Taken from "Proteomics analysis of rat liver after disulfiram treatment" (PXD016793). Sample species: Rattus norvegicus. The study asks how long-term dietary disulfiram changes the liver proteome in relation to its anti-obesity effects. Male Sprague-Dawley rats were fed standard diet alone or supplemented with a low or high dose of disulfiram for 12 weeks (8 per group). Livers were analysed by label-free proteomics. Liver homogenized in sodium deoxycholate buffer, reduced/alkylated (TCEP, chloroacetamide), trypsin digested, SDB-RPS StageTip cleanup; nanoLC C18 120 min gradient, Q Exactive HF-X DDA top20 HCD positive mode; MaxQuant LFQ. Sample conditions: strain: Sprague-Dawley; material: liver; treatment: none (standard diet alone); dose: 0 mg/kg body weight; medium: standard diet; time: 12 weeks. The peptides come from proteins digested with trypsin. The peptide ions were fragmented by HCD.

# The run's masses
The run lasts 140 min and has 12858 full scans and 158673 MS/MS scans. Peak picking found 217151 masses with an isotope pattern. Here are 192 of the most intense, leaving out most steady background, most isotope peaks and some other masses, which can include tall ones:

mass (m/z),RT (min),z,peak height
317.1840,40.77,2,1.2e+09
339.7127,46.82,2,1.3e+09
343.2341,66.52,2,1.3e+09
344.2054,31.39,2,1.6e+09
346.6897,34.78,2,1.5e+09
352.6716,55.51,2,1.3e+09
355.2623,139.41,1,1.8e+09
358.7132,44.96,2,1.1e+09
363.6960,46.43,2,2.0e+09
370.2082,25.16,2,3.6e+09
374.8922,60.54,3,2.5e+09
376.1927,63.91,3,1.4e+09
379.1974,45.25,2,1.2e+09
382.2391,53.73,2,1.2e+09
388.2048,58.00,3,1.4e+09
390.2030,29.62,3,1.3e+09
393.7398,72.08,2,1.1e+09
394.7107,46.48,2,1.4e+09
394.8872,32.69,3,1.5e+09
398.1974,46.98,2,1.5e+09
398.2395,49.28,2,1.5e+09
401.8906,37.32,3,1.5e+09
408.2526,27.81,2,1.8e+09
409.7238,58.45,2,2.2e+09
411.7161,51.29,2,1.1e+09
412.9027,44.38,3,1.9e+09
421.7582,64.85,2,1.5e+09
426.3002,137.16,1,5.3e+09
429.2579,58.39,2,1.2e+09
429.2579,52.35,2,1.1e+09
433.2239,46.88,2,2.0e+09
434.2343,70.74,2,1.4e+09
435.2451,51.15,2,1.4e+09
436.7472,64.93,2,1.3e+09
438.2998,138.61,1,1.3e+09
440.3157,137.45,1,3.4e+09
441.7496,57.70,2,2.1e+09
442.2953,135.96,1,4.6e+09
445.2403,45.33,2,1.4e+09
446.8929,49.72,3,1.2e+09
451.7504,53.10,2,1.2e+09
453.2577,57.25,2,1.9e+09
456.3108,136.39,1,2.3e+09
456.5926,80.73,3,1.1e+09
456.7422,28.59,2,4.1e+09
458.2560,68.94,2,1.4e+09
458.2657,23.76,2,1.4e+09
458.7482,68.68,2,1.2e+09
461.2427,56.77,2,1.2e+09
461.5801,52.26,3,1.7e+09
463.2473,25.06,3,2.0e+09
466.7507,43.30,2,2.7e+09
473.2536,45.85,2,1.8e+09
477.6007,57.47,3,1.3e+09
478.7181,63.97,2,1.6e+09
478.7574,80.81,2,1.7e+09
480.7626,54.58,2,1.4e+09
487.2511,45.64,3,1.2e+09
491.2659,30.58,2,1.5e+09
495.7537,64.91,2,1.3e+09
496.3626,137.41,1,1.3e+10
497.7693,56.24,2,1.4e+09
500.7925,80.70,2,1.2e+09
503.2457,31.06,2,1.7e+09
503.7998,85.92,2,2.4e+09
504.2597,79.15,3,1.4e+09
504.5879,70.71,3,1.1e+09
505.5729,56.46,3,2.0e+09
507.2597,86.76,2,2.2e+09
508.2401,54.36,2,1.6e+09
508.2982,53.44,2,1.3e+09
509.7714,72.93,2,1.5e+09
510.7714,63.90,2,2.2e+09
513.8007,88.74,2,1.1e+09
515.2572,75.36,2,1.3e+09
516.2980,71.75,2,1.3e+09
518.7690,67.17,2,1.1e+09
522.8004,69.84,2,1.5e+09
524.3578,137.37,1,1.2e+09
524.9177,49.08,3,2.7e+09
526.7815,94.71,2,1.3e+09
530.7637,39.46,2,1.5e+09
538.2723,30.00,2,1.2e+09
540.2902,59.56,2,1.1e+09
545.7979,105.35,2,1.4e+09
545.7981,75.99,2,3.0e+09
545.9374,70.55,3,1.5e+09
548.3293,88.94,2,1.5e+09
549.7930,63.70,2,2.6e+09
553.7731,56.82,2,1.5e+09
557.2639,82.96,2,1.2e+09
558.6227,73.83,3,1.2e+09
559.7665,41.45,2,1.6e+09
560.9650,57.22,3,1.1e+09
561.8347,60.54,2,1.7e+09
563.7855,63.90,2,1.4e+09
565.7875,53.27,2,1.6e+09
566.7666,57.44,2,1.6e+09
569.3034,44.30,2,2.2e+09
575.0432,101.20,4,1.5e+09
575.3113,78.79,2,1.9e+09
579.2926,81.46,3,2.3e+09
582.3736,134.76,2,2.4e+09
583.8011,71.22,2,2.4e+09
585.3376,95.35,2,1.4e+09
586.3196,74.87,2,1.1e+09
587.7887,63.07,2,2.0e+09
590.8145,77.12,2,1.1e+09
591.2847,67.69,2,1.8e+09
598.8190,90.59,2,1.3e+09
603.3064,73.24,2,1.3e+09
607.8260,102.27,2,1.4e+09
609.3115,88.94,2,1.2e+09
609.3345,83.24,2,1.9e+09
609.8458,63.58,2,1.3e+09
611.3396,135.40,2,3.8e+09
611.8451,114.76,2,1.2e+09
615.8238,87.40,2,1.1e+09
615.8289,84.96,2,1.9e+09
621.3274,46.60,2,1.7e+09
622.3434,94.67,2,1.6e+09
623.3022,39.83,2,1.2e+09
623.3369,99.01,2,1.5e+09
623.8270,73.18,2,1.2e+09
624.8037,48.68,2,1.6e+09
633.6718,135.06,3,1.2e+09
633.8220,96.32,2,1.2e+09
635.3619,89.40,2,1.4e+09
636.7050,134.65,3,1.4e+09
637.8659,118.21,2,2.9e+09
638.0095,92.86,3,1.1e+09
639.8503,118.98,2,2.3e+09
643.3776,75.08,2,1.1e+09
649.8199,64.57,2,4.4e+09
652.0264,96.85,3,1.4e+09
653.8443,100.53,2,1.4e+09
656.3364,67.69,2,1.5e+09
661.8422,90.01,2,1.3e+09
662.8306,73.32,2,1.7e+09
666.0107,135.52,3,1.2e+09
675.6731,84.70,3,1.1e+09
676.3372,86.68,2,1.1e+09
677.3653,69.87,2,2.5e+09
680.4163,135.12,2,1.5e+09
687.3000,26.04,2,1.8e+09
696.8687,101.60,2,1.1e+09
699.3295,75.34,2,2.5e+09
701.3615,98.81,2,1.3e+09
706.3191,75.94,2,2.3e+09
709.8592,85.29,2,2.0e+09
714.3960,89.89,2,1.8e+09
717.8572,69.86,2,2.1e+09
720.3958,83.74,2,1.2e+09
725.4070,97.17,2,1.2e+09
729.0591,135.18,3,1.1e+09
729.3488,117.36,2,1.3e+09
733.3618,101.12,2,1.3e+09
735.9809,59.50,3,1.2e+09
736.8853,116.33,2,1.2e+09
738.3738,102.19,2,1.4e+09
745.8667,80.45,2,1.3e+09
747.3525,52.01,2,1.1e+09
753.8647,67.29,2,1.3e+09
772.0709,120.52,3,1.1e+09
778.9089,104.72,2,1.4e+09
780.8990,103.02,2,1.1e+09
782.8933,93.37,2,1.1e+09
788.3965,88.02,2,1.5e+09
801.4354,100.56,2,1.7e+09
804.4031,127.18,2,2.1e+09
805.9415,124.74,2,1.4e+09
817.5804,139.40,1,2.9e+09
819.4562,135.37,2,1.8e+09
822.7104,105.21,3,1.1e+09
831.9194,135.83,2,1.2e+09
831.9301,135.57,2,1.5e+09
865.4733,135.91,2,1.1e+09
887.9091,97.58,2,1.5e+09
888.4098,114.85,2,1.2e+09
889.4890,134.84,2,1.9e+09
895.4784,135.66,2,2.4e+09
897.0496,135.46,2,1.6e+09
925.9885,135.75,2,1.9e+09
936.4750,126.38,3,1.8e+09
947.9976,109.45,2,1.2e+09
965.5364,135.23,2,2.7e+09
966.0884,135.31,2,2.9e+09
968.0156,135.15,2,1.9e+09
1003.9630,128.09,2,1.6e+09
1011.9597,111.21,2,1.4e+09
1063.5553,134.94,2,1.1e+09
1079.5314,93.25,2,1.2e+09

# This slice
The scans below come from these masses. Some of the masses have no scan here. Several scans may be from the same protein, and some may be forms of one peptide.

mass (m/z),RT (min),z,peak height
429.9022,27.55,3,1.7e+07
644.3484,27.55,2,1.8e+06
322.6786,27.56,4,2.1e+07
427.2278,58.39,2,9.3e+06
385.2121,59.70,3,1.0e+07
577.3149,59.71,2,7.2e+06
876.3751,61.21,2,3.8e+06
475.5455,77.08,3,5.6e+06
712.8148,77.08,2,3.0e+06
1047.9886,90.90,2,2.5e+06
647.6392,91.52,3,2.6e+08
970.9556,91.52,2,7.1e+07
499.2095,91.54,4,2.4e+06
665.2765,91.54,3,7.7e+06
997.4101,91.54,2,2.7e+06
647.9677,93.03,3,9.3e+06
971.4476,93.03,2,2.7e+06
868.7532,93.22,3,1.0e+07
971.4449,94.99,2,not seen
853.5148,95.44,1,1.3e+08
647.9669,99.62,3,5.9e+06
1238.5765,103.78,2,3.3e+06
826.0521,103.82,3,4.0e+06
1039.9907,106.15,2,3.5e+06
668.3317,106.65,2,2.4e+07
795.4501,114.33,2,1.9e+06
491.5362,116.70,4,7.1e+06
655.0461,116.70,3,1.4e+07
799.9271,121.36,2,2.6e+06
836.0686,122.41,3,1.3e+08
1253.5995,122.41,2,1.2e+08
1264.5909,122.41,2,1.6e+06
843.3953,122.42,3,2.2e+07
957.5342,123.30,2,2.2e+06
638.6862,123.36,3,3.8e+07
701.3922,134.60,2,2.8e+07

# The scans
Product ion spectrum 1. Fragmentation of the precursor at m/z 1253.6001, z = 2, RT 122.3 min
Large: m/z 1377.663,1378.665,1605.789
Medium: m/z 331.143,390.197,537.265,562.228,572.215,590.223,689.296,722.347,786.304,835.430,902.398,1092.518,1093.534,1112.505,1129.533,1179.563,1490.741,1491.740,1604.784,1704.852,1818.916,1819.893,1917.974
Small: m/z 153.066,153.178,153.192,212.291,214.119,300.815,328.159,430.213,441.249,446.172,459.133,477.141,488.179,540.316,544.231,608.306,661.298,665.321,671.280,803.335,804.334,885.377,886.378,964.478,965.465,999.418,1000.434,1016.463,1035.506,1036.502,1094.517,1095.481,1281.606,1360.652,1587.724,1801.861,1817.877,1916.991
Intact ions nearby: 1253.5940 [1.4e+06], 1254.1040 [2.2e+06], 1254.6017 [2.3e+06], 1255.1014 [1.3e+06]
Ion assignments: {"y4+": 390.197, "y5+ +F": 537.265, "y6+ +A": 608.306, "y7+ +G": 665.321, "y8+ +G": 722.347, "y9+ +I": 835.430, "y10+ +E": 964.478, "y11+ +A": 1035.506, "y12+ +G": 1092.518, "y13+ +S": 1179.563, "y15+ +PT": 1377.663, "y16+ +I": 1490.741, "y17+ +N": 1604.784, "y19+ +NV": 1817.877, "y20+ +V": 1916.991, "b5+": 477.141, "b6+ +I": 590.223, "b7+ +V": 689.296, "b8+ +N": 803.335, "b9+ +V": 902.398, "b10+ +N": 1016.463, "b11+ +I": 1129.533, "y15-NH3+": 1360.652, "b5-H2O+": 459.133, "b6-H2O+": 572.215, "b7-H2O+": 671.280, "b8-NH3+": 786.304, "b9-NH3+": 885.377, "b10-NH3+": 999.418, "b11-NH3+": 1112.505, "a6+": 562.228, "a7+": 661.298, "int VN": 214.119, "int NVN": 328.159, "int C[Carbamidomethyl]GI": 331.143, "int C[Carbamidomethyl]GIV": 430.213, "int DC[Carbamidomethyl]GI": 446.172, "b9-NH3+ isotope": 886.378, "y11+ isotope": 1036.502, "y15+ isotope": 1378.665, "y16+ isotope": 1491.740}
Top candidate: GSDC[Carbamidomethyl]GIVNVNIPTSGAEIGGAFGGEK
Match confidence: 0.99

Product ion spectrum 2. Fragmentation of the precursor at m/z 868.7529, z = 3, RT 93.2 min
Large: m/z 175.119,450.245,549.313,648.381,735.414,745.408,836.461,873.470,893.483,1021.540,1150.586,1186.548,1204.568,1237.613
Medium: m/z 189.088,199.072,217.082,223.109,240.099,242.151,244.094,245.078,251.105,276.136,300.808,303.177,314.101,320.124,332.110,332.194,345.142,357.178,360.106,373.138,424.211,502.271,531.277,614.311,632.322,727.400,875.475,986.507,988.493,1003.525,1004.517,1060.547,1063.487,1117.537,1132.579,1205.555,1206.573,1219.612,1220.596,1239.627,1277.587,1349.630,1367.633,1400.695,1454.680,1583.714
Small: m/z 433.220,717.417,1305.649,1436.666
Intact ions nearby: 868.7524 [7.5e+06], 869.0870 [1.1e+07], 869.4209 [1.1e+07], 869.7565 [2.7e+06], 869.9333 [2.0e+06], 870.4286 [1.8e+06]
Ion assignments: {"y1+ +R": 175.119, "y2+ +Q": 303.177, "y3+ +F": 450.245, "y4+ +V": 549.313, "y5+ +V": 648.381, "y6+ +S": 735.414, "y7+ +T": 836.461, "y8+ +G": 893.483, "y9+ +Q": 1021.540, "y10+ +E": 1150.586, "y11+ +S": 1237.613, "b5+": 531.277, "b6+ +T": 632.322, "b7+ +L": 745.408, "b8+ +Q": 873.470, "b9+ +D": 988.493, "b10+ +E": 1117.537, "b11+ +S": 1204.568, "b12+ +Y": 1367.633, "b14+ +SE": 1583.714, "y3-NH3+": 433.220, "y8-H2O+": 875.475, "y9-H2O+": 1003.525, "y9-NH3+": 1004.517, "y9-H2O++": 502.271, "y10-H2O+": 1132.579, "y11-H2O+": 1219.612, "y11-NH3+": 1220.596, "b6-H2O+": 614.311, "b7-H2O+": 727.400, "b11-H2O+": 1186.548, "b12-H2O+": 1349.630, "b13-H2O+": 1436.666, "b22-H2O++": 1206.573, "a7+": 717.417, "int TS": 189.088, "int ES-H2O": 199.072, "int ES": 217.082, "int SY-CO": 223.109, "int LQ": 242.151, "int QD": 244.094, "int DE": 245.078, "int SY": 251.105, "int FQ": 276.136, "int DES": 332.110, "int SEQ": 345.142, "int LQD": 357.178, "int QDE": 373.138}
Top candidate: KSDSLTLQDESYSEQGTSVVFQR
Match confidence: 0.99

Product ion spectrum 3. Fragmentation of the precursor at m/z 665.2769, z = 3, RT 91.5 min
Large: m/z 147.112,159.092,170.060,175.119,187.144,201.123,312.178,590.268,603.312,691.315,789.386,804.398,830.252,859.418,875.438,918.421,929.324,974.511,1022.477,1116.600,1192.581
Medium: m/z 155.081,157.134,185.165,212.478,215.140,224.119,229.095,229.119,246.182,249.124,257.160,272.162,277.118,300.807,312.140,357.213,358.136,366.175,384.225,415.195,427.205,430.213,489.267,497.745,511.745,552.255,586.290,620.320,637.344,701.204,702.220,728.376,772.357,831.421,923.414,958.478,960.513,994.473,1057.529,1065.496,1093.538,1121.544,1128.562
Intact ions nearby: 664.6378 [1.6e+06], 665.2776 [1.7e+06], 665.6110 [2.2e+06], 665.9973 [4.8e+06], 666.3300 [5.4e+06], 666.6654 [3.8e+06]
Ion assignments: {"y1+ +K": 147.112, "y2+ +V": 246.182, "y4+ +NE": 489.267, "y5+ +N": 603.312, "y6+ +W": 789.386, "y7+ +E": 918.421, "y8+ +F": 1065.496, "b5+": 701.204, "b6+ +E": 830.252, "b7+ +V": 929.324, "y3-H2O+": 357.213, "y5-NH3+": 586.290, "y6-NH3+": 772.357, "int NNE": 358.136, "W immonium": 159.092}
Top candidate: FKNEEEVFEWNNEVK plus an iron(III) ion in place of three protons (+52.911 Da), site not determined
Match confidence: 0.90

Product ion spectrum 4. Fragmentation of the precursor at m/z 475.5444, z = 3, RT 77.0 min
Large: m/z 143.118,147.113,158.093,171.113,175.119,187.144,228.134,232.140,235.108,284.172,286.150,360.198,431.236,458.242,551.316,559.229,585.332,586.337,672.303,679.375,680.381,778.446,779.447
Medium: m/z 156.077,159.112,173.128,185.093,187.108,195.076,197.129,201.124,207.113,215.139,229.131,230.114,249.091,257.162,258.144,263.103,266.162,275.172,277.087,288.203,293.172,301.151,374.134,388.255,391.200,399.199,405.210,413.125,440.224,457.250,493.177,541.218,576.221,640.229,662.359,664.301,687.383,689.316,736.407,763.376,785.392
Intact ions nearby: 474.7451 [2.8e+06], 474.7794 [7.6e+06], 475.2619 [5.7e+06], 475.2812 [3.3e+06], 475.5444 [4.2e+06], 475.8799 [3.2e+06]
Ion assignments: {"y1+ +K": 147.113, "y2+ +H": 284.172, "y3+ +D": 399.199, "y4+ +C[Carbamidomethyl]": 559.229, "y6+ +LL": 785.392, "b2+ +M[Oxidation]E": 277.087, "b5+ +SFE": 640.229, "y2-H2O+": 266.162, "y4-H2O+": 541.218, "b4-H2O+": 493.177, "b6-CH4SO+": 689.316, "a2+": 249.091}
Top candidate: M[Oxidation]ESFELLC[Carbamidomethyl]DHK
Match confidence: 0.99

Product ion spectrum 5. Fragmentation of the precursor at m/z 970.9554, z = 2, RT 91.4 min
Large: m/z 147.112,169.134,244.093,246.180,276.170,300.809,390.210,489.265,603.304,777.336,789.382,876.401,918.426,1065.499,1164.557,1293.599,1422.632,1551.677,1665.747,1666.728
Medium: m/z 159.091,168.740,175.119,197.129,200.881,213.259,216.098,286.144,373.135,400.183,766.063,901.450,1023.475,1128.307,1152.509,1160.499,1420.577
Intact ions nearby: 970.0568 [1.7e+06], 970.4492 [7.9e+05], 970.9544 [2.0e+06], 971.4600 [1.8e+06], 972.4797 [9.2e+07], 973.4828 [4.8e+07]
Against scan 3, this peptide measures about 52.91 Da lighter. The peaks in common include that scan's y1+, y2+, y4+, y5+, y6+, y7+ and y8+. Moved by the same mass: scan 3's b6+ to 777.336, b7+ to 876.401.
Ion assignments: {"y1+ +K": 147.112, "y2+ +V": 246.180, "y4+ +NE": 489.265, "y5+ +N": 603.304, "y6+ +W": 789.382, "y7+ +E": 918.426, "y8+ +F": 1065.499, "y9+ +V": 1164.557, "y10+ +E": 1293.599, "y11+ +E": 1422.632, "y12+ +E": 1551.677, "y13+ +N": 1665.747, "b2+ +FK": 276.170, "b3+ +N": 390.210, "b6+ +EEE": 777.336, "b7+ +V": 876.401, "b8+ +F": 1023.475, "b9+ +E": 1152.509, "int NE-CO": 216.098, "int NE": 244.093, "int NEE": 373.135, "W immonium": 159.091}
Top candidate: FKNEEEVFEWNNEVK
Match confidence: 0.99

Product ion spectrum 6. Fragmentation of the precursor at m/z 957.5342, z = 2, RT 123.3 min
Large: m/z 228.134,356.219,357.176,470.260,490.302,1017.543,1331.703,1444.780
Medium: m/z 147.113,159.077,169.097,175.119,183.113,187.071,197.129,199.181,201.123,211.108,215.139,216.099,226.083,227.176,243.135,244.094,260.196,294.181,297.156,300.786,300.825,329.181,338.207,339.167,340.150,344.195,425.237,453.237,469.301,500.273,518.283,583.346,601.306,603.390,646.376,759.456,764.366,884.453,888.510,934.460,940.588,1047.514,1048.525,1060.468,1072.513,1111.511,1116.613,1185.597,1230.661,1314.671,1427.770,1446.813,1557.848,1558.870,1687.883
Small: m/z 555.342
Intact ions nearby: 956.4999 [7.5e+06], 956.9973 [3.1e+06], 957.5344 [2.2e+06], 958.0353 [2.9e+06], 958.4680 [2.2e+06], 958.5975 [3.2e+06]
Ion assignments: {"y1+ +K": 147.113, "y2+ +I": 260.196, "y4+ +EE": 518.283, "y5+ +K": 646.376, "y6+ +L": 759.456, "y7+ +E": 888.510, "y8+ +E": 1017.543, "y9+ +V": 1116.613, "y10+ +N": 1230.661, "y11+ +T": 1331.703, "y12+ +L": 1444.780, "b2+ +LN": 228.134, "b3+ +E": 357.176, "b4+ +L": 470.260, "b5+ +L": 583.346, "y4-H2O+": 500.273, "y11-NH3+": 1314.671, "y12-NH3+": 1427.770, "b2-NH3+": 211.108, "b3-H2O+": 339.167, "b3-NH3+": 340.150, "b4-NH3+": 453.237, "a3+": 329.181, "int LT-H2O": 197.129, "int LL-CO": 199.181, "int LT": 215.139, "int TN": 216.099, "int NE-H2O": 226.083, "int LL": 227.176, "int EL": 243.135, "int NE": 244.094, "int ELL-H2O": 338.207, "int ELL": 356.219}
Top candidate: LNELLTNVEELKEEIK
Match confidence: 0.90

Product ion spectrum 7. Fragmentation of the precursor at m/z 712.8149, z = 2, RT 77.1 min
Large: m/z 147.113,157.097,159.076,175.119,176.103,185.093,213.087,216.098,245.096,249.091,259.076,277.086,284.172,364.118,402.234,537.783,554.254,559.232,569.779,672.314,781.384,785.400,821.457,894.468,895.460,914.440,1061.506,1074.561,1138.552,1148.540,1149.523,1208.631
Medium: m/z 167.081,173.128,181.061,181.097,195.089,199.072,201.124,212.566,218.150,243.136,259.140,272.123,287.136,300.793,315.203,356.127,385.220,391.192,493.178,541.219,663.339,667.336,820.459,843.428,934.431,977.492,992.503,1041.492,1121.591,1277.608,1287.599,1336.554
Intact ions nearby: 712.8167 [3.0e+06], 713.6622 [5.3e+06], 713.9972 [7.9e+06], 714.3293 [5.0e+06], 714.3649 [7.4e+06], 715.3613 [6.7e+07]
Same neutral mass as scan 4, in a different charge state and at about the same time. Shared peaks include scan 4's b2+, y1+, y2+, y4+ and y6+.
Ion assignments: {"y1+ +K": 147.113, "y2+ +H": 284.172, "y4+ +C[Carbamidomethyl]D": 559.232, "y5+ +L": 672.314, "y6+ +L": 785.400, "y7+ +E": 914.440, "y8+ +F": 1061.506, "y9+ +S": 1148.540, "b2+ +M[Oxidation]E": 277.086, "b3+ +S": 364.118, "y4-H2O+": 541.219, "b2-CH4SO+": 213.087, "b2-H2O+": 259.076, "b4-H2O+": 493.178, "a2+": 249.091}
Top candidate: M[Oxidation]ESFELLC[Carbamidomethyl]DHK
Match confidence: 0.99
Probably mixed in: TGQPM[Oxidation]INLYTDR (2+, m/z 712.85): b2+ 159.076, y1+ 175.119, b3+ 287.136, y3+ 391.192, y4+ 554.254, y6+ 781.384, y7+ 894.468, y9+ 1138.552

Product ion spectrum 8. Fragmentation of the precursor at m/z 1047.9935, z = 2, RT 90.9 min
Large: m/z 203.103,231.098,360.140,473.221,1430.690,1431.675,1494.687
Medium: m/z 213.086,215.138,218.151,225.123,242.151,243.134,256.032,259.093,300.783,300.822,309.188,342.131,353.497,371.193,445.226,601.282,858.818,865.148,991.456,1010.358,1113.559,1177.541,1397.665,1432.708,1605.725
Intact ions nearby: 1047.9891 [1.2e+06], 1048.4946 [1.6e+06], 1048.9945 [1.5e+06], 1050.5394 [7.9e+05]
Ion assignments: {"y2+ +AK": 218.151, "y8+": 991.456, "y10+ +SV": 1177.541, "y12+ +GY": 1397.665, "y13+ +P": 1494.687, "b2+ +TE": 231.098, "b3+ +E": 360.140, "b4+ +L": 473.221, "b5+ +Q": 601.282, "y10-CH4SO+": 1113.559, "y13-CH4SO+": 1430.690, "y14-NH3+": 1605.725, "b2-H2O+": 213.086, "b3-H2O+": 342.131, "a2+": 203.103, "a4+": 445.226, "int EL-CO": 215.138, "int EL-H2O": 225.123, "int LQ": 242.151, "int EL": 243.134, "int EE": 259.093, "int ELQ": 371.193}
Top candidate: TEELQPGYSVSNYM[Oxidation]YVAK
Match confidence: 0.90

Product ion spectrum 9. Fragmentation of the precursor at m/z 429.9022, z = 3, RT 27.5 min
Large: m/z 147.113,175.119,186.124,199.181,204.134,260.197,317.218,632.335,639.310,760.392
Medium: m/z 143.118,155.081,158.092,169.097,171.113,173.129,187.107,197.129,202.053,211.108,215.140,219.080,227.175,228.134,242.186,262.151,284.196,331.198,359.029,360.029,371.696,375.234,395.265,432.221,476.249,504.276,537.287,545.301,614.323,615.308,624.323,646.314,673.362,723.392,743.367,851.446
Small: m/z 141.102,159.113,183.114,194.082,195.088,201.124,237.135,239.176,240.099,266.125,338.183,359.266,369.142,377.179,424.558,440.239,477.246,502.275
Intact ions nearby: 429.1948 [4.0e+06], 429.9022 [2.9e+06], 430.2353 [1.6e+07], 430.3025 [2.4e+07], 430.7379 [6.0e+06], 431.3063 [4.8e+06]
Ion assignments: {"y1+ +R": 175.119, "y3+ +QH": 440.239, "y4+ +P": 537.287, "y5+ +S": 624.323, "y6+ +V": 723.392, "y7+ +Q": 851.446, "b2+ +VT": 201.124, "y1-NH3+": 158.092, "b2-H2O+": 183.114, "a2+": 173.129}
Top candidate: VTVHQVSPQHR
Match confidence: 0.90

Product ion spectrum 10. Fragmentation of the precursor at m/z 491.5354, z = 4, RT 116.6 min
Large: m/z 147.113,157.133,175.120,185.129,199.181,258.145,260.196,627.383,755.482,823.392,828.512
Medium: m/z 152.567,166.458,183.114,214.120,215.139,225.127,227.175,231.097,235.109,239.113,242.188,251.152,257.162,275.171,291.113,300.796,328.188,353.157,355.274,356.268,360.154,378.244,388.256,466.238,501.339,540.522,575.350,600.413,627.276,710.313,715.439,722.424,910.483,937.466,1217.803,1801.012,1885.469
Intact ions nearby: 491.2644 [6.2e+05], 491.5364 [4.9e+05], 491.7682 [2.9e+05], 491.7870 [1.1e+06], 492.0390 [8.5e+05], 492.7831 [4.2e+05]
Ion assignments: {"y1+ +K": 147.113, "y2+ +Q": 275.171, "y3+ +L": 388.256, "y4+ +L": 501.339, "y5+ +V": 600.413, "y6+ +D": 715.439, "y7+ +L": 828.512, "b2+ +AL": 185.129, "y2-H2O+": 257.162, "y2-NH3+": 258.145, "a2+": 157.133, "int LDV": 328.188, "int NTH": 353.157, "int LNTH": 466.238}
Top candidate: ALNTHIEDLKLDVLLQK
Match confidence: 0.99

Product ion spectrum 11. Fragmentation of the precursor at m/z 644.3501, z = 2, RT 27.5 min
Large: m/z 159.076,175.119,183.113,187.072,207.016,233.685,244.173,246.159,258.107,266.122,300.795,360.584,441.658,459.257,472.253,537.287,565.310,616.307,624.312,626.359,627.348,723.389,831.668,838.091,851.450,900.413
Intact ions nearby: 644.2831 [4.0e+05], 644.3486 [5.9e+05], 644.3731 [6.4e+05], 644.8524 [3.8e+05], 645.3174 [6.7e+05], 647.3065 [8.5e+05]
The same neutral mass as scan 9, at another charge and at about the same time. The peaks in common include that scan's y1+, y4+, y6+ and y7+.
Ion assignments: {"y1+ +R": 175.119, "y4+ +PQH": 537.287, "y6+ +VS": 723.389, "y7+ +Q": 851.450, "b5+": 565.310, "b2-H2O+": 183.113, "int HQ": 266.122}
Top candidate: VTVHQVSPQHR
Match confidence: 0.99

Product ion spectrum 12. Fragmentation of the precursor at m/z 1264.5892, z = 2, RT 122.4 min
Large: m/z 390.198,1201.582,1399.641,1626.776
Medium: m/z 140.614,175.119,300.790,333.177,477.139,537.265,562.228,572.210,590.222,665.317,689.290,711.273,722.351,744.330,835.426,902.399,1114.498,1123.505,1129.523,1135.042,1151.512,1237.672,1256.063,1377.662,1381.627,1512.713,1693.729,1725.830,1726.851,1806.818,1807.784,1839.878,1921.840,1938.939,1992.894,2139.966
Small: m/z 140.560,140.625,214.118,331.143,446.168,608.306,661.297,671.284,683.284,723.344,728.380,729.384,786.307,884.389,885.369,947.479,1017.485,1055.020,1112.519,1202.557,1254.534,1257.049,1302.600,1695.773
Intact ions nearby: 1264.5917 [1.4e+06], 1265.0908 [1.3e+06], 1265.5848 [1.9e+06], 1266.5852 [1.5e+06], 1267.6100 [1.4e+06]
Against scan 1, this peptide measures about 21.98 Da heavier. Shared peaks include that scan's b9+, b11+, y4+, y5+, y6+, y7+, y8+ and y9+. Moved by the same mass: scan 1's y12+ to 1114.498, y15+ to 1399.641, y16+ to 1512.713, y17+ to 1626.776, y19+ to 1839.878.
Ion assignments: {"y3+ +GEK": 333.177, "y4+ +G": 390.198, "y5+ +F": 537.265, "y6+ +A": 608.306, "y7+ +G": 665.317, "y8+ +G": 722.351, "y9+ +I": 835.426, "y12+ +GAE[Cation:Na]": 1114.498, "y14+ +TS": 1302.600, "y15+ +P": 1399.641, "y16+ +I": 1512.713, "y17+ +N": 1626.776, "y18+ +V": 1725.830, "y19+ +N": 1839.878, "y20+ +V": 1938.939, "y22++ +GI": 1055.020, "y23++ +C[Carbamidomethyl]": 1135.042, "b5+": 477.139, "b6+ +I": 590.222, "b7+ +V": 689.290, "b9+ +NV": 902.399, "b11+ +NI": 1129.523, "b17+": 1693.729, "b18+ +I": 1806.818, "y15-H2O+": 1381.627, "b6-H2O+": 572.210, "b7-H2O+": 671.284, "b8-NH3+": 786.307, "b9-H2O+": 884.389, "b9-NH3+": 885.369, "a6+": 562.228, "a7+": 661.297, "prec-NH3++": 1256.063, "int VN": 214.118, "int C[Carbamidomethyl]GI": 331.143, "int DC[Carbamidomethyl]GI": 446.168}
Top candidate: GSDC[Carbamidomethyl]GIVNVNIPTSGAEIGGAFGGEK, carrying a sodium ion in place of a proton (+21.982 Da) at an undetermined site
Match confidence: 0.90

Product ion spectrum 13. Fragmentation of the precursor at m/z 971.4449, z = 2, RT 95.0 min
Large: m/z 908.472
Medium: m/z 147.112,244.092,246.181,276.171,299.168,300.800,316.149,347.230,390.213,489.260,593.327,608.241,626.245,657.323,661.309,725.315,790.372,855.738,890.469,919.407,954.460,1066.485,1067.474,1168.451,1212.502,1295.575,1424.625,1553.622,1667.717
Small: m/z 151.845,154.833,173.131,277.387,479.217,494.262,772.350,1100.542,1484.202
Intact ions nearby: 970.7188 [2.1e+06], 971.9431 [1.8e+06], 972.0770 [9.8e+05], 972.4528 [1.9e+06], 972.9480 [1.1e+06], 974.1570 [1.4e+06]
Relative to scan 5, the neutral mass is about 0.98 Da heavier. The peaks in common include scan 5's b2+, b3+, y1+, y2+ and y4+. Shifted by that mass: scan 5's y6+ to 790.372, y7+ to 919.407, y8+ to 1066.485.
Ion assignments: {"y1+ +K": 147.112, "y2+ +V": 246.181, "y4+ +NE": 489.260, "y6+ +WN[Deamidated]": 790.372, "y7+ +E": 919.407, "y8+ +F": 1066.485, "b2+ +FK": 276.171, "b3+ +N": 390.213}
Top candidate: FKNEEEVFEWN[Deamidated]NEVK
Match confidence: 0.85
Lower-ranked matches: FKNEEEVFEWNN[Deamidated]EVK (confidence 0.15)

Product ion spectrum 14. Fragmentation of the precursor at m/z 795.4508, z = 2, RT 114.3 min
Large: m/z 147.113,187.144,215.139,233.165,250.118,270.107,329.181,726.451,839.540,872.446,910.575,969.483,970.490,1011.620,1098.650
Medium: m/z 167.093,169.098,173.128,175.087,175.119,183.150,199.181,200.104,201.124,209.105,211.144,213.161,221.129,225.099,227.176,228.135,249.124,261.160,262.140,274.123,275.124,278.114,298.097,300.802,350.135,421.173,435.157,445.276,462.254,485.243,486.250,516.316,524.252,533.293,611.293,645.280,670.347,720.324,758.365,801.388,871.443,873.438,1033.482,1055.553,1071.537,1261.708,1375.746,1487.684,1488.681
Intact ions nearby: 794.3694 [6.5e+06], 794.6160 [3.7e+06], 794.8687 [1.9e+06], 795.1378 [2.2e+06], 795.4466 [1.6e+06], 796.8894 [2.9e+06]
Ion assignments: {"y1+ +K": 147.113, "y4+ +QGI": 445.276, "y5+ +A": 516.316, "y7+ +PL": 726.451, "y8+ +L": 839.540, "y9+ +A": 910.575, "y10+ +T": 1011.620, "y11+ +S": 1098.650, "y12+ +Y": 1261.708, "y13+ +N": 1375.746, "b2+ +TI": 215.139, "b3+ +N": 329.181, "a2+": 187.144, "int LP-CO": 183.150, "int AQ": 200.104, "int LP": 211.144, "int IN": 228.135, "int NY-CO": 250.118, "int NY": 278.114}
Top candidate: TINYSTALPLAQGIK
Match confidence: 0.99

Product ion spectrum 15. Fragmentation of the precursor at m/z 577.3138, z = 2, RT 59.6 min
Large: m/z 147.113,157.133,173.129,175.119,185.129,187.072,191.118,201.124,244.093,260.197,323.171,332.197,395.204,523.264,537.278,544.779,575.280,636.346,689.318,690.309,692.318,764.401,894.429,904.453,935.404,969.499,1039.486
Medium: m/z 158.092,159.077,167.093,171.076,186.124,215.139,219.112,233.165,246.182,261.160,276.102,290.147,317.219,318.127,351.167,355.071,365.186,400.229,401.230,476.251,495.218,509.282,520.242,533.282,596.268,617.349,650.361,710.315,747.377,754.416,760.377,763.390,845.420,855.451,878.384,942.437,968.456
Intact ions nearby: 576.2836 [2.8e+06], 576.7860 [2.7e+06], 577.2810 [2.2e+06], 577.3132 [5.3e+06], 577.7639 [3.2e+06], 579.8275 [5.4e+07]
Ion assignments: {"y1+ +K": 147.113, "y2+ +L": 260.197, "y5+ +IED": 617.349, "y6+ +H": 754.416, "y7+ +T": 855.451, "y8+ +N": 969.499, "b2+ +AL": 185.129, "b5+ +NTH": 537.278, "b6+ +I": 650.361, "b8+ +ED": 894.429, "y8-H2O++": 476.251, "y9-NH3++": 533.282, "a2+": 157.133, "a5+": 509.282, "int HIED": 495.218}
Top candidate: ALNTHIEDLK
Match confidence: 0.99

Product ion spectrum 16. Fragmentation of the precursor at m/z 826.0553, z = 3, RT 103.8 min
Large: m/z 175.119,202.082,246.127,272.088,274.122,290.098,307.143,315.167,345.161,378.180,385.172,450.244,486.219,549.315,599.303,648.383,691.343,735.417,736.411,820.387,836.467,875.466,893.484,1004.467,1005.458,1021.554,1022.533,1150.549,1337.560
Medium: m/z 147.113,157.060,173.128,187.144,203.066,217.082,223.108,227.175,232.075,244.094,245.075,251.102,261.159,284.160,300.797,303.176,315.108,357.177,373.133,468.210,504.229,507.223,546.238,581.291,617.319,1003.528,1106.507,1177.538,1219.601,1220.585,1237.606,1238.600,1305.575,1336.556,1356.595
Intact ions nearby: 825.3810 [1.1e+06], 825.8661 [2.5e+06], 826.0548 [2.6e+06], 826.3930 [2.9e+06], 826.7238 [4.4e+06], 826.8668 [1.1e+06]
Relative to scan 2, the neutral mass is about 128.09 Da lighter. Recurring here: scan 2's y3+, y4+, y5+, y6+, y7+, y8+, y9+ and y11+. Moved by the same mass: that scan's b6+ to 504.229 (b5+ here), b7+ to 617.319 (b6+ here).
Ion assignments: {"y1+ +R": 175.119, "y2+ +Q": 303.176, "y3+ +F": 450.244, "y4+ +V": 549.315, "y5+ +V": 648.383, "y6+ +S": 735.417, "y7+ +T": 836.467, "y8+ +G": 893.484, "y9+ +Q": 1021.554, "y11+ +SE": 1237.606, "b2+ +SD": 203.066, "b3+ +S": 290.098, "b5+ +LT": 504.229, "b6+ +L": 617.319, "y8-H2O+": 875.466, "y9-H2O+": 1003.528, "y11-H2O+": 1219.601, "y11-NH3+": 1220.585, "b3-H2O+": 272.088, "b4-H2O+": 385.172, "b5-H2O+": 486.219, "b6-H2O+": 599.303, "prec-NH3+++": 820.387, "int ES": 217.082, "int SY-CO": 223.108, "int QD": 244.094, "int DE": 245.075, "int SY": 251.102, "int LQD": 357.177, "int QDE": 373.133, "y11+ isotope": 1238.600}
Top candidate: SDSLTLQDESYSEQGTSVVFQR
Match confidence: 0.99

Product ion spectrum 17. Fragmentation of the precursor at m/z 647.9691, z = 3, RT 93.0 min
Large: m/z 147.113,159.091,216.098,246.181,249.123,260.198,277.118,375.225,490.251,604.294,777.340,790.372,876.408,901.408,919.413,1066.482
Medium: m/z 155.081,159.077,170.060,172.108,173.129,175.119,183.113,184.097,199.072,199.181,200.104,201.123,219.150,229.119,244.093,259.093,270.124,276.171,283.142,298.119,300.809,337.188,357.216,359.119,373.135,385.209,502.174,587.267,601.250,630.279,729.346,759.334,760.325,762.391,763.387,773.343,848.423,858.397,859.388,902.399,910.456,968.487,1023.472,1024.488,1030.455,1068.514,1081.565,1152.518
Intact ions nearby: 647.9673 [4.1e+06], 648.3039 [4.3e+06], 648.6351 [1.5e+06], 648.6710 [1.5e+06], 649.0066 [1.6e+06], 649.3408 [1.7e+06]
Same neutral mass as scan 13, in a different charge state, but 2 min earlier. A modification may sit on another residue here, which would move the fragments between the two sites. Recurring here: that scan's b2+, y1+, y2+, y6+, y7+ and y8+.
Ion assignments: {"y1+ +K": 147.113, "y2+ +V": 246.181, "y3+ +E": 375.225, "y4+ +N[Deamidated]": 490.251, "y5+ +N": 604.294, "y6+ +W": 790.372, "y7+ +E": 919.413, "y8+ +F": 1066.482, "b2+ +FK": 276.171, "b6+": 777.340, "b7+ +V": 876.408, "b8+ +F": 1023.472, "b9+ +E": 1152.518, "y3-H2O+": 357.216, "y5-NH3+": 587.267, "y6-NH3+": 773.343, "y7-H2O+": 901.408, "b6-H2O+": 759.334, "b7-H2O+": 858.397, "b7-NH3+": 859.388, "int EV-CO": 201.123, "int NE-CO": 216.098, "int EV": 229.119, "int NE": 244.093, "int FE-CO": 249.123, "int EE": 259.093, "int FE": 277.118, "int NN[Deamidated]E": 359.119, "int NEE": 373.135, "int NEEE": 502.174, "W immonium": 159.091}
Top candidate: FKNEEEVFEWNN[Deamidated]EVK
Match confidence: 0.98

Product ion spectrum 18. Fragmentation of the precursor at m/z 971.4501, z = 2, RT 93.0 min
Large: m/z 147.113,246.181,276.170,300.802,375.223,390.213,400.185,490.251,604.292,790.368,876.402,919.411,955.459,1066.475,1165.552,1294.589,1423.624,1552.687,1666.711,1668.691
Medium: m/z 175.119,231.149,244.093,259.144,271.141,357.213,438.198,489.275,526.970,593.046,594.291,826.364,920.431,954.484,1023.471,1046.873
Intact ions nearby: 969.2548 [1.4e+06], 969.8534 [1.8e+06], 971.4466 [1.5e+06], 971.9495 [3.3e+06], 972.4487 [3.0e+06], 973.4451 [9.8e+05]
The same neutral mass as scan 17, in a different charge state and at about the same time. Recurring here: that scan's y1+, y2+, y3+, y4+, y5+, y6+, y7+ and y8+.
Ion assignments: {"y1+ +K": 147.113, "y2+ +V": 246.181, "y3+ +E": 375.223, "y4+ +N[Deamidated]": 490.251, "y5+ +N": 604.292, "y6+ +W": 790.368, "y7+ +E": 919.411, "y8+ +F": 1066.475, "y9+ +V": 1165.552, "y10+ +E": 1294.589, "y11+ +E": 1423.624, "y12+ +E": 1552.687, "y13+ +N": 1666.711, "b2+ +FK": 276.170, "b3+ +N": 390.213, "b7+": 876.402, "b8+ +F": 1023.471, "y3-H2O+": 357.213, "b2-NH3+": 259.144, "int NE": 244.093}
Top candidate: FKNEEEVFEWNN[Deamidated]EVK
Match confidence: 0.90
Lower-ranked matches: FKNEEEVFEWN[Deamidated]NEVK (confidence 0.05)

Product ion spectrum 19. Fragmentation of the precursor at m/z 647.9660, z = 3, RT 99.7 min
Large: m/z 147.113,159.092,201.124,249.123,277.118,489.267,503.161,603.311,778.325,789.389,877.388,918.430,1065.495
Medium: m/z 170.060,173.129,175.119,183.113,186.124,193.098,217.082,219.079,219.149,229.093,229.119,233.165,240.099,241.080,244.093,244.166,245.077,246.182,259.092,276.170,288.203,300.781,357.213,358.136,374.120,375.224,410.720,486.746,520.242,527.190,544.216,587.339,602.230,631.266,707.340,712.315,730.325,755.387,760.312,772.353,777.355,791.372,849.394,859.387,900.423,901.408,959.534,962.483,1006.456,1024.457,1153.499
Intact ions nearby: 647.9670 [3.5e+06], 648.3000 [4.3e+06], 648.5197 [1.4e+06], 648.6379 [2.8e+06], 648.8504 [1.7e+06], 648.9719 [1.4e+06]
The same neutral mass as scan 13, at another charge, but 5 min later. A modification may sit on another residue here, which would move the fragments between the two sites. The peaks in common include that scan's b2+, y1+, y2+ and y4+.
Ion assignments: {"y1+ +K": 147.113, "y2+ +V": 246.182, "y3+ +E": 375.224, "y4+ +N": 489.267, "y5+ +N": 603.311, "y6+ +W": 789.389, "y7+ +E": 918.430, "y8+ +F": 1065.495, "b2+ +FK": 276.170, "b4+ +N[Deamidated]E": 520.242, "b6+ +EE": 778.325, "b7+ +V": 877.388, "b8+ +F": 1024.457, "b9+ +E": 1153.499, "y3-H2O+": 357.213, "y7-H2O+": 900.423, "y7-NH3+": 901.408, "b5-H2O+": 631.266, "b6-H2O+": 760.312, "b7-H2O+": 859.387, "b8-H2O+": 1006.456, "a7+": 849.394, "int EV-CO": 201.124, "int N[Deamidated]E-CO": 217.082, "int NN": 229.093, "int EV": 229.119, "int EE-H2O": 241.080, "int NE": 244.093, "int N[Deamidated]E": 245.077, "int FE-CO": 249.123, "int EE": 259.092, "int FE": 277.118, "int NNE": 358.136, "int N[Deamidated]EE": 374.120, "int N[Deamidated]EEE": 503.161, "int EWNN": 544.216, "W immonium": 159.092}
Top candidate: FKN[Deamidated]EEEVFEWNNEVK
Match confidence: 0.95

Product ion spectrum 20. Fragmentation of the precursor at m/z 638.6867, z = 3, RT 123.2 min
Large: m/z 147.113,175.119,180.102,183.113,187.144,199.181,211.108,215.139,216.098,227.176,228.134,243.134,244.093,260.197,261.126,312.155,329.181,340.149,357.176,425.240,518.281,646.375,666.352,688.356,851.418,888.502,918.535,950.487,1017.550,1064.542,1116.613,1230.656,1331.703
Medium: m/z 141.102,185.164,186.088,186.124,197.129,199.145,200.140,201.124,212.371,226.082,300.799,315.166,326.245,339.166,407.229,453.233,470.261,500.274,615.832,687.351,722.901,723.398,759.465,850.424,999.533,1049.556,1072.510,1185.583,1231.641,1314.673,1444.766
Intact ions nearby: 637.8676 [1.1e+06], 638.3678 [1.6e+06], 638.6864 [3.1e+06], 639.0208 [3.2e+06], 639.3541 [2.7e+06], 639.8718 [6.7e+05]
Same neutral mass as scan 6, at another charge and at about the same time. Shared peaks include scan 6's y4+, y5+, y6+, y7+, y8+, y9+, y10+ and y11+.
Ion assignments: {"y1+ +K": 147.113, "y2+ +I": 260.197, "y4+ +EE": 518.281, "y5+ +K": 646.375, "y6+ +L": 759.465, "y7+ +E": 888.502, "y8+ +E": 1017.550, "y9+ +V": 1116.613, "y10+ +N": 1230.656, "y10++": 615.832, "y11+ +T": 1331.703, "y11++": 666.352, "y12++ +L": 722.901, "b2+ +LN": 228.134, "b3+ +E": 357.176, "b4+ +L": 470.261, "y4-H2O+": 500.274, "y8-H2O+": 999.533, "y11-NH3+": 1314.673, "b2-NH3+": 211.108, "b3-H2O+": 339.166, "b3-NH3+": 340.149, "b4-NH3+": 453.233, "a2+": 200.140, "a3+": 329.181, "int LT-CO": 187.144, "int LT-H2O": 197.129, "int LL-CO": 199.181, "int LT": 215.139, "int TN": 216.098, "int NE-H2O": 226.082, "int LL": 227.176, "int EL": 243.134, "int NE": 244.093, "int TNV": 315.166, "y12++ isotope": 723.398}
Top candidate: LNELLTNVEELKEEIK
Match confidence: 0.99

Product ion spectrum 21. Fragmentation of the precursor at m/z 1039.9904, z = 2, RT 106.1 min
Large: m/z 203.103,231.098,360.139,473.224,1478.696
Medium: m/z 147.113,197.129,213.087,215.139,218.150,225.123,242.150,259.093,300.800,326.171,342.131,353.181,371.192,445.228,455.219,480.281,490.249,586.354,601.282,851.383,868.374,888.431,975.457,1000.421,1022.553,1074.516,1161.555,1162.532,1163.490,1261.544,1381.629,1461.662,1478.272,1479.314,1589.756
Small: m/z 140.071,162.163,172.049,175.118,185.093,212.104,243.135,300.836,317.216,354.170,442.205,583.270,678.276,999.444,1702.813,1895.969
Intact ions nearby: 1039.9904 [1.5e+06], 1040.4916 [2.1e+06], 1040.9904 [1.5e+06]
Relative to scan 8, the neutral mass is about 16.01 Da lighter. Shared peaks include that scan's b2+, b3+, b4+, b5+ and y2+. Shifted by that mass: that scan's y8+ to 975.457, y10+ to 1161.555, y12+ to 1381.629, y13+ to 1478.696.
Ion assignments: {"y1+ +K": 147.113, "y2+ +A": 218.150, "y3+ +V": 317.216, "y4+ +Y": 480.281, "y7+ +NYM": 888.431, "y8+ +S": 975.457, "y9+ +V": 1074.516, "y10+ +S": 1161.555, "y12+ +GY": 1381.629, "y13+ +P": 1478.696, "b2+ +TE": 231.098, "b3+ +E": 360.139, "b4+ +L": 473.224, "b5+ +Q": 601.282, "y13-NH3+": 1461.662, "y15-NH3+": 1702.813, "b2-H2O+": 213.087, "b3-H2O+": 342.131, "b4-H2O+": 455.219, "b5-H2O+": 583.270, "a2+": 203.103, "a4+": 445.228, "int EL-CO": 215.139, "int EL-H2O": 225.123, "int LQ": 242.150, "int EL": 243.135, "int EE": 259.093, "int ELQ-H2O": 353.181, "int ELQ": 371.192}
Top candidate: TEELQPGYSVSNYMYVAK
Match confidence: 0.99

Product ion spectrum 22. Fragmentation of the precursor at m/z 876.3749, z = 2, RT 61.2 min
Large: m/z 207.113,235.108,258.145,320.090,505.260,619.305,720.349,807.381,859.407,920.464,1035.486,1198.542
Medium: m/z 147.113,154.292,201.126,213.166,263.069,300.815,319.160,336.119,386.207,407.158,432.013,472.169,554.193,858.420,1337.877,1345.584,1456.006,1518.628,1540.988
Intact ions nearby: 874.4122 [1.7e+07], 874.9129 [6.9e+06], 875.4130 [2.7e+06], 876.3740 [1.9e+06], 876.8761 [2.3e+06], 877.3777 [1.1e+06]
Ion assignments: {"y1+ +K": 147.113, "y4+ +TQE": 505.260, "y5+ +N": 619.305, "y6+ +T": 720.349, "y7+ +S": 807.381, "y8+ +L": 920.464, "y9+ +D": 1035.486, "y10+ +Y": 1198.542, "y11+ +M[Oxidation]": 1345.584, "b2+ +AY": 235.108, "b4+ +GD": 407.158, "b5+ +M[Oxidation]": 554.193, "y2-H2O+": 258.145, "y3-H2O+": 386.207, "a2+": 207.113, "int DM[Oxidation]": 263.069, "int GDM[Oxidation]": 320.090, "int YGD": 336.119}
Top candidate: AYGDM[Oxidation]YDLSTNTQEK
Match confidence: 0.99

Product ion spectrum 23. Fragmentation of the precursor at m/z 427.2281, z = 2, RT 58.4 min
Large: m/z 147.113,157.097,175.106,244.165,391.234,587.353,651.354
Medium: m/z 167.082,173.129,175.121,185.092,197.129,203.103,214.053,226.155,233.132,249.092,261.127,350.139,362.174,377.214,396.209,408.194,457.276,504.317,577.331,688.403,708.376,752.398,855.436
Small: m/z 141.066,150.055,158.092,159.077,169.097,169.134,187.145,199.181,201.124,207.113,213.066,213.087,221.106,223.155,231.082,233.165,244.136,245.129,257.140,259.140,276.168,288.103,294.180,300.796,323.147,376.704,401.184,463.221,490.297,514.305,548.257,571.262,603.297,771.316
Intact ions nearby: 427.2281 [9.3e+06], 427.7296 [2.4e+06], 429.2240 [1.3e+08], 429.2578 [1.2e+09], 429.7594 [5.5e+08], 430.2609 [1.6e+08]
Ion assignments: {"y1+ +K": 147.113, "y2+ +P": 244.165, "y3+ +F": 391.234, "y4+ +I": 504.317, "y5+ +M[Oxidation]": 651.354, "y6+ +T": 752.398, "y6++": 376.704, "b2+ +TT": 203.103, "b3+ +M[Oxidation]": 350.139, "b4+ +I": 463.221, "y2-H2O+": 226.155, "y5-CH4SO+": 587.353, "y6-CH4SO+": 688.403, "b2-H2O+": 185.092, "a2+": 175.106, "int TM[Oxidation]-H2O": 231.082, "int M[Oxidation]I-CO": 233.132, "int FP": 245.129, "int TM[Oxidation]": 249.092, "int M[Oxidation]I": 261.127, "int TM[Oxidation]I": 362.174, "int M[Oxidation]IF": 408.194}
Top candidate: TTM[Oxidation]IFPK
Match confidence: 0.99
Probably mixed in: TGQHFMSITTR (3+, m/z 426.88): b2+ 159.077, y2+ 276.168, y3+ 377.214, y4+ 490.297, b5+ 571.262, y5+ 577.331, y6+ 708.376, y7+ 855.436

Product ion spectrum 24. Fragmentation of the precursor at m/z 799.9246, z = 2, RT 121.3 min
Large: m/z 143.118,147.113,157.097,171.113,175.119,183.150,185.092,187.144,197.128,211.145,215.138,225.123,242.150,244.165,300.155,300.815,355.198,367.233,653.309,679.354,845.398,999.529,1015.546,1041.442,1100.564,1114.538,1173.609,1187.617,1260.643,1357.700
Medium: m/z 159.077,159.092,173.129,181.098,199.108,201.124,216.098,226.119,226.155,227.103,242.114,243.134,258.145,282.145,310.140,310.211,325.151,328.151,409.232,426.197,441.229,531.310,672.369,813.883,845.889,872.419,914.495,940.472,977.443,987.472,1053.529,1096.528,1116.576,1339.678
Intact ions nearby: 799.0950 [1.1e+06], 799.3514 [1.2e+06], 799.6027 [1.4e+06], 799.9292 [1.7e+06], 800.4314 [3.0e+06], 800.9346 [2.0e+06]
Ion assignments: {"y1+ +K": 147.113, "y2+ +P": 244.165, "y5+ +WLE": 672.369, "y7+ +IE": 914.495, "y8+ +T": 1015.546, "y9+ +T": 1116.576, "y10+ +G": 1173.609, "y11+ +S": 1260.643, "y12+ +P": 1357.700, "y12++": 679.354, "b3+ +GAL": 242.150, "y2-H2O+": 226.155, "y3-H2O+": 355.198, "y12-H2O+": 1339.678, "int PSG": 242.114, "W immonium": 159.092}
Top candidate: GALPSGTTIEWLEPK
Match confidence: 0.99

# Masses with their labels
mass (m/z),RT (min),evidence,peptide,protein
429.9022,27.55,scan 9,VTVHQVSPQHR,Rmdn2
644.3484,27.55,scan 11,VTVHQVSPQHR,Rmdn2
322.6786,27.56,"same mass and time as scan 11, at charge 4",VTVHQVSPQHR,Rmdn2
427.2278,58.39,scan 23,TTM[Oxidation]IFPK,Rmdn2
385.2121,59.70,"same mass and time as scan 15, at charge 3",ALNTHIEDLK,Rmdn2
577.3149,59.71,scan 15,ALNTHIEDLK,Rmdn2
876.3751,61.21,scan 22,AYGDM[Oxidation]YDLSTNTQEK,Rmdn2
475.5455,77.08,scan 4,M[Oxidation]ESFELLC[Carbamidomethyl]DHK,Rmdn2
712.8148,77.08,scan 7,M[Oxidation]ESFELLC[Carbamidomethyl]DHK,Rmdn2
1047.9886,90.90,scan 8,TEELQPGYSVSNYM[Oxidation]YVAK,Rmdn2
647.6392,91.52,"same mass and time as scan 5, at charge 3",FKNEEEVFEWNNEVK,Aldh7a1
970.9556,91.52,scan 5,FKNEEEVFEWNNEVK,Aldh7a1
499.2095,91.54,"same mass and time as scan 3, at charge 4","FKNEEEVFEWNNEVK, carrying an iron(III) ion in place of three protons (+52.911 Da) at an undetermined site",Aldh7a1
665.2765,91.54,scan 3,"FKNEEEVFEWNNEVK, carrying an iron(III) ion in place of three protons (+52.911 Da) at an undetermined site",Aldh7a1
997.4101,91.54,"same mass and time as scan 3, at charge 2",FKNEEEVFEWNNEVK + an iron(III) ion in place of three protons (+52.911 Da) (site open),Aldh7a1
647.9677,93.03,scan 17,FKNEEEVFEWNN[Deamidated]EVK,Aldh7a1
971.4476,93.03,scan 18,FKNEEEVFEWNN[Deamidated]EVK (site uncertain),Aldh7a1
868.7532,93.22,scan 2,KSDSLTLQDESYSEQGTSVVFQR,Rmdn2
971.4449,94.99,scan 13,FKNEEEVFEWN[Deamidated]NEVK (site uncertain),Aldh7a1
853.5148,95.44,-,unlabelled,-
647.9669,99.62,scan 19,FKN[Deamidated]EEEVFEWNNEVK,Aldh7a1
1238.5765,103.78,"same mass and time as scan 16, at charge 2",SDSLTLQDESYSEQGTSVVFQR,Rmdn2
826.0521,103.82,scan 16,SDSLTLQDESYSEQGTSVVFQR,Rmdn2
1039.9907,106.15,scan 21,TEELQPGYSVSNYMYVAK,Rmdn2
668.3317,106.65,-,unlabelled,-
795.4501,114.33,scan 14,TINYSTALPLAQGIK,Aldh7a1
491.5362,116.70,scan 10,ALNTHIEDLKLDVLLQK,Rmdn2
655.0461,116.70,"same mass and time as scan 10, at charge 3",ALNTHIEDLKLDVLLQK,Rmdn2
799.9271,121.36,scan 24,GALPSGTTIEWLEPK,Osbpl11
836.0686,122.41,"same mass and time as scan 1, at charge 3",GSDC[Carbamidomethyl]GIVNVNIPTSGAEIGGAFGGEK,Aldh7a1
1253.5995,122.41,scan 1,GSDC[Carbamidomethyl]GIVNVNIPTSGAEIGGAFGGEK,Aldh7a1
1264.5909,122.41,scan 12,GSDC[Carbamidomethyl]GIVNVNIPTSGAEIGGAFGGEK with a sodium ion in place of a proton (+21.982 Da); the site is not settled,Aldh7a1
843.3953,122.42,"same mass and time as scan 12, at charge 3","GSDC[Carbamidomethyl]GIVNVNIPTSGAEIGGAFGGEK plus a sodium ion in place of a proton (+21.982 Da), site not determined",Aldh7a1
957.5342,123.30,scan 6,LNELLTNVEELKEEIK,Rmdn2
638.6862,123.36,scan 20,LNELLTNVEELKEEIK,Rmdn2
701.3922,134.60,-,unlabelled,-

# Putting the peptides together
- Scans 1, 3, 5, 12, 13, 14, 17, 18 and 19: 3 peptides of Alpha-aminoadipic semialdehyde dehydrogenase (Aldh7a1, Q64057). These scans cover residues 438-452, 475-500 and 523-537 of its 539 residues.
- Scans 2, 4, 6, 7, 8, 9, 10, 11, 15, 16, 20, 21, 22 and 23: 10 peptides of Regulator of microtubule dynamics protein 2 (Rmdn2, Q498D5). These scans cover residues 35-41, 48-70, 79-94, 115-125, 171-187, 199-209, 225-239 and 351-368 of its 412 residues.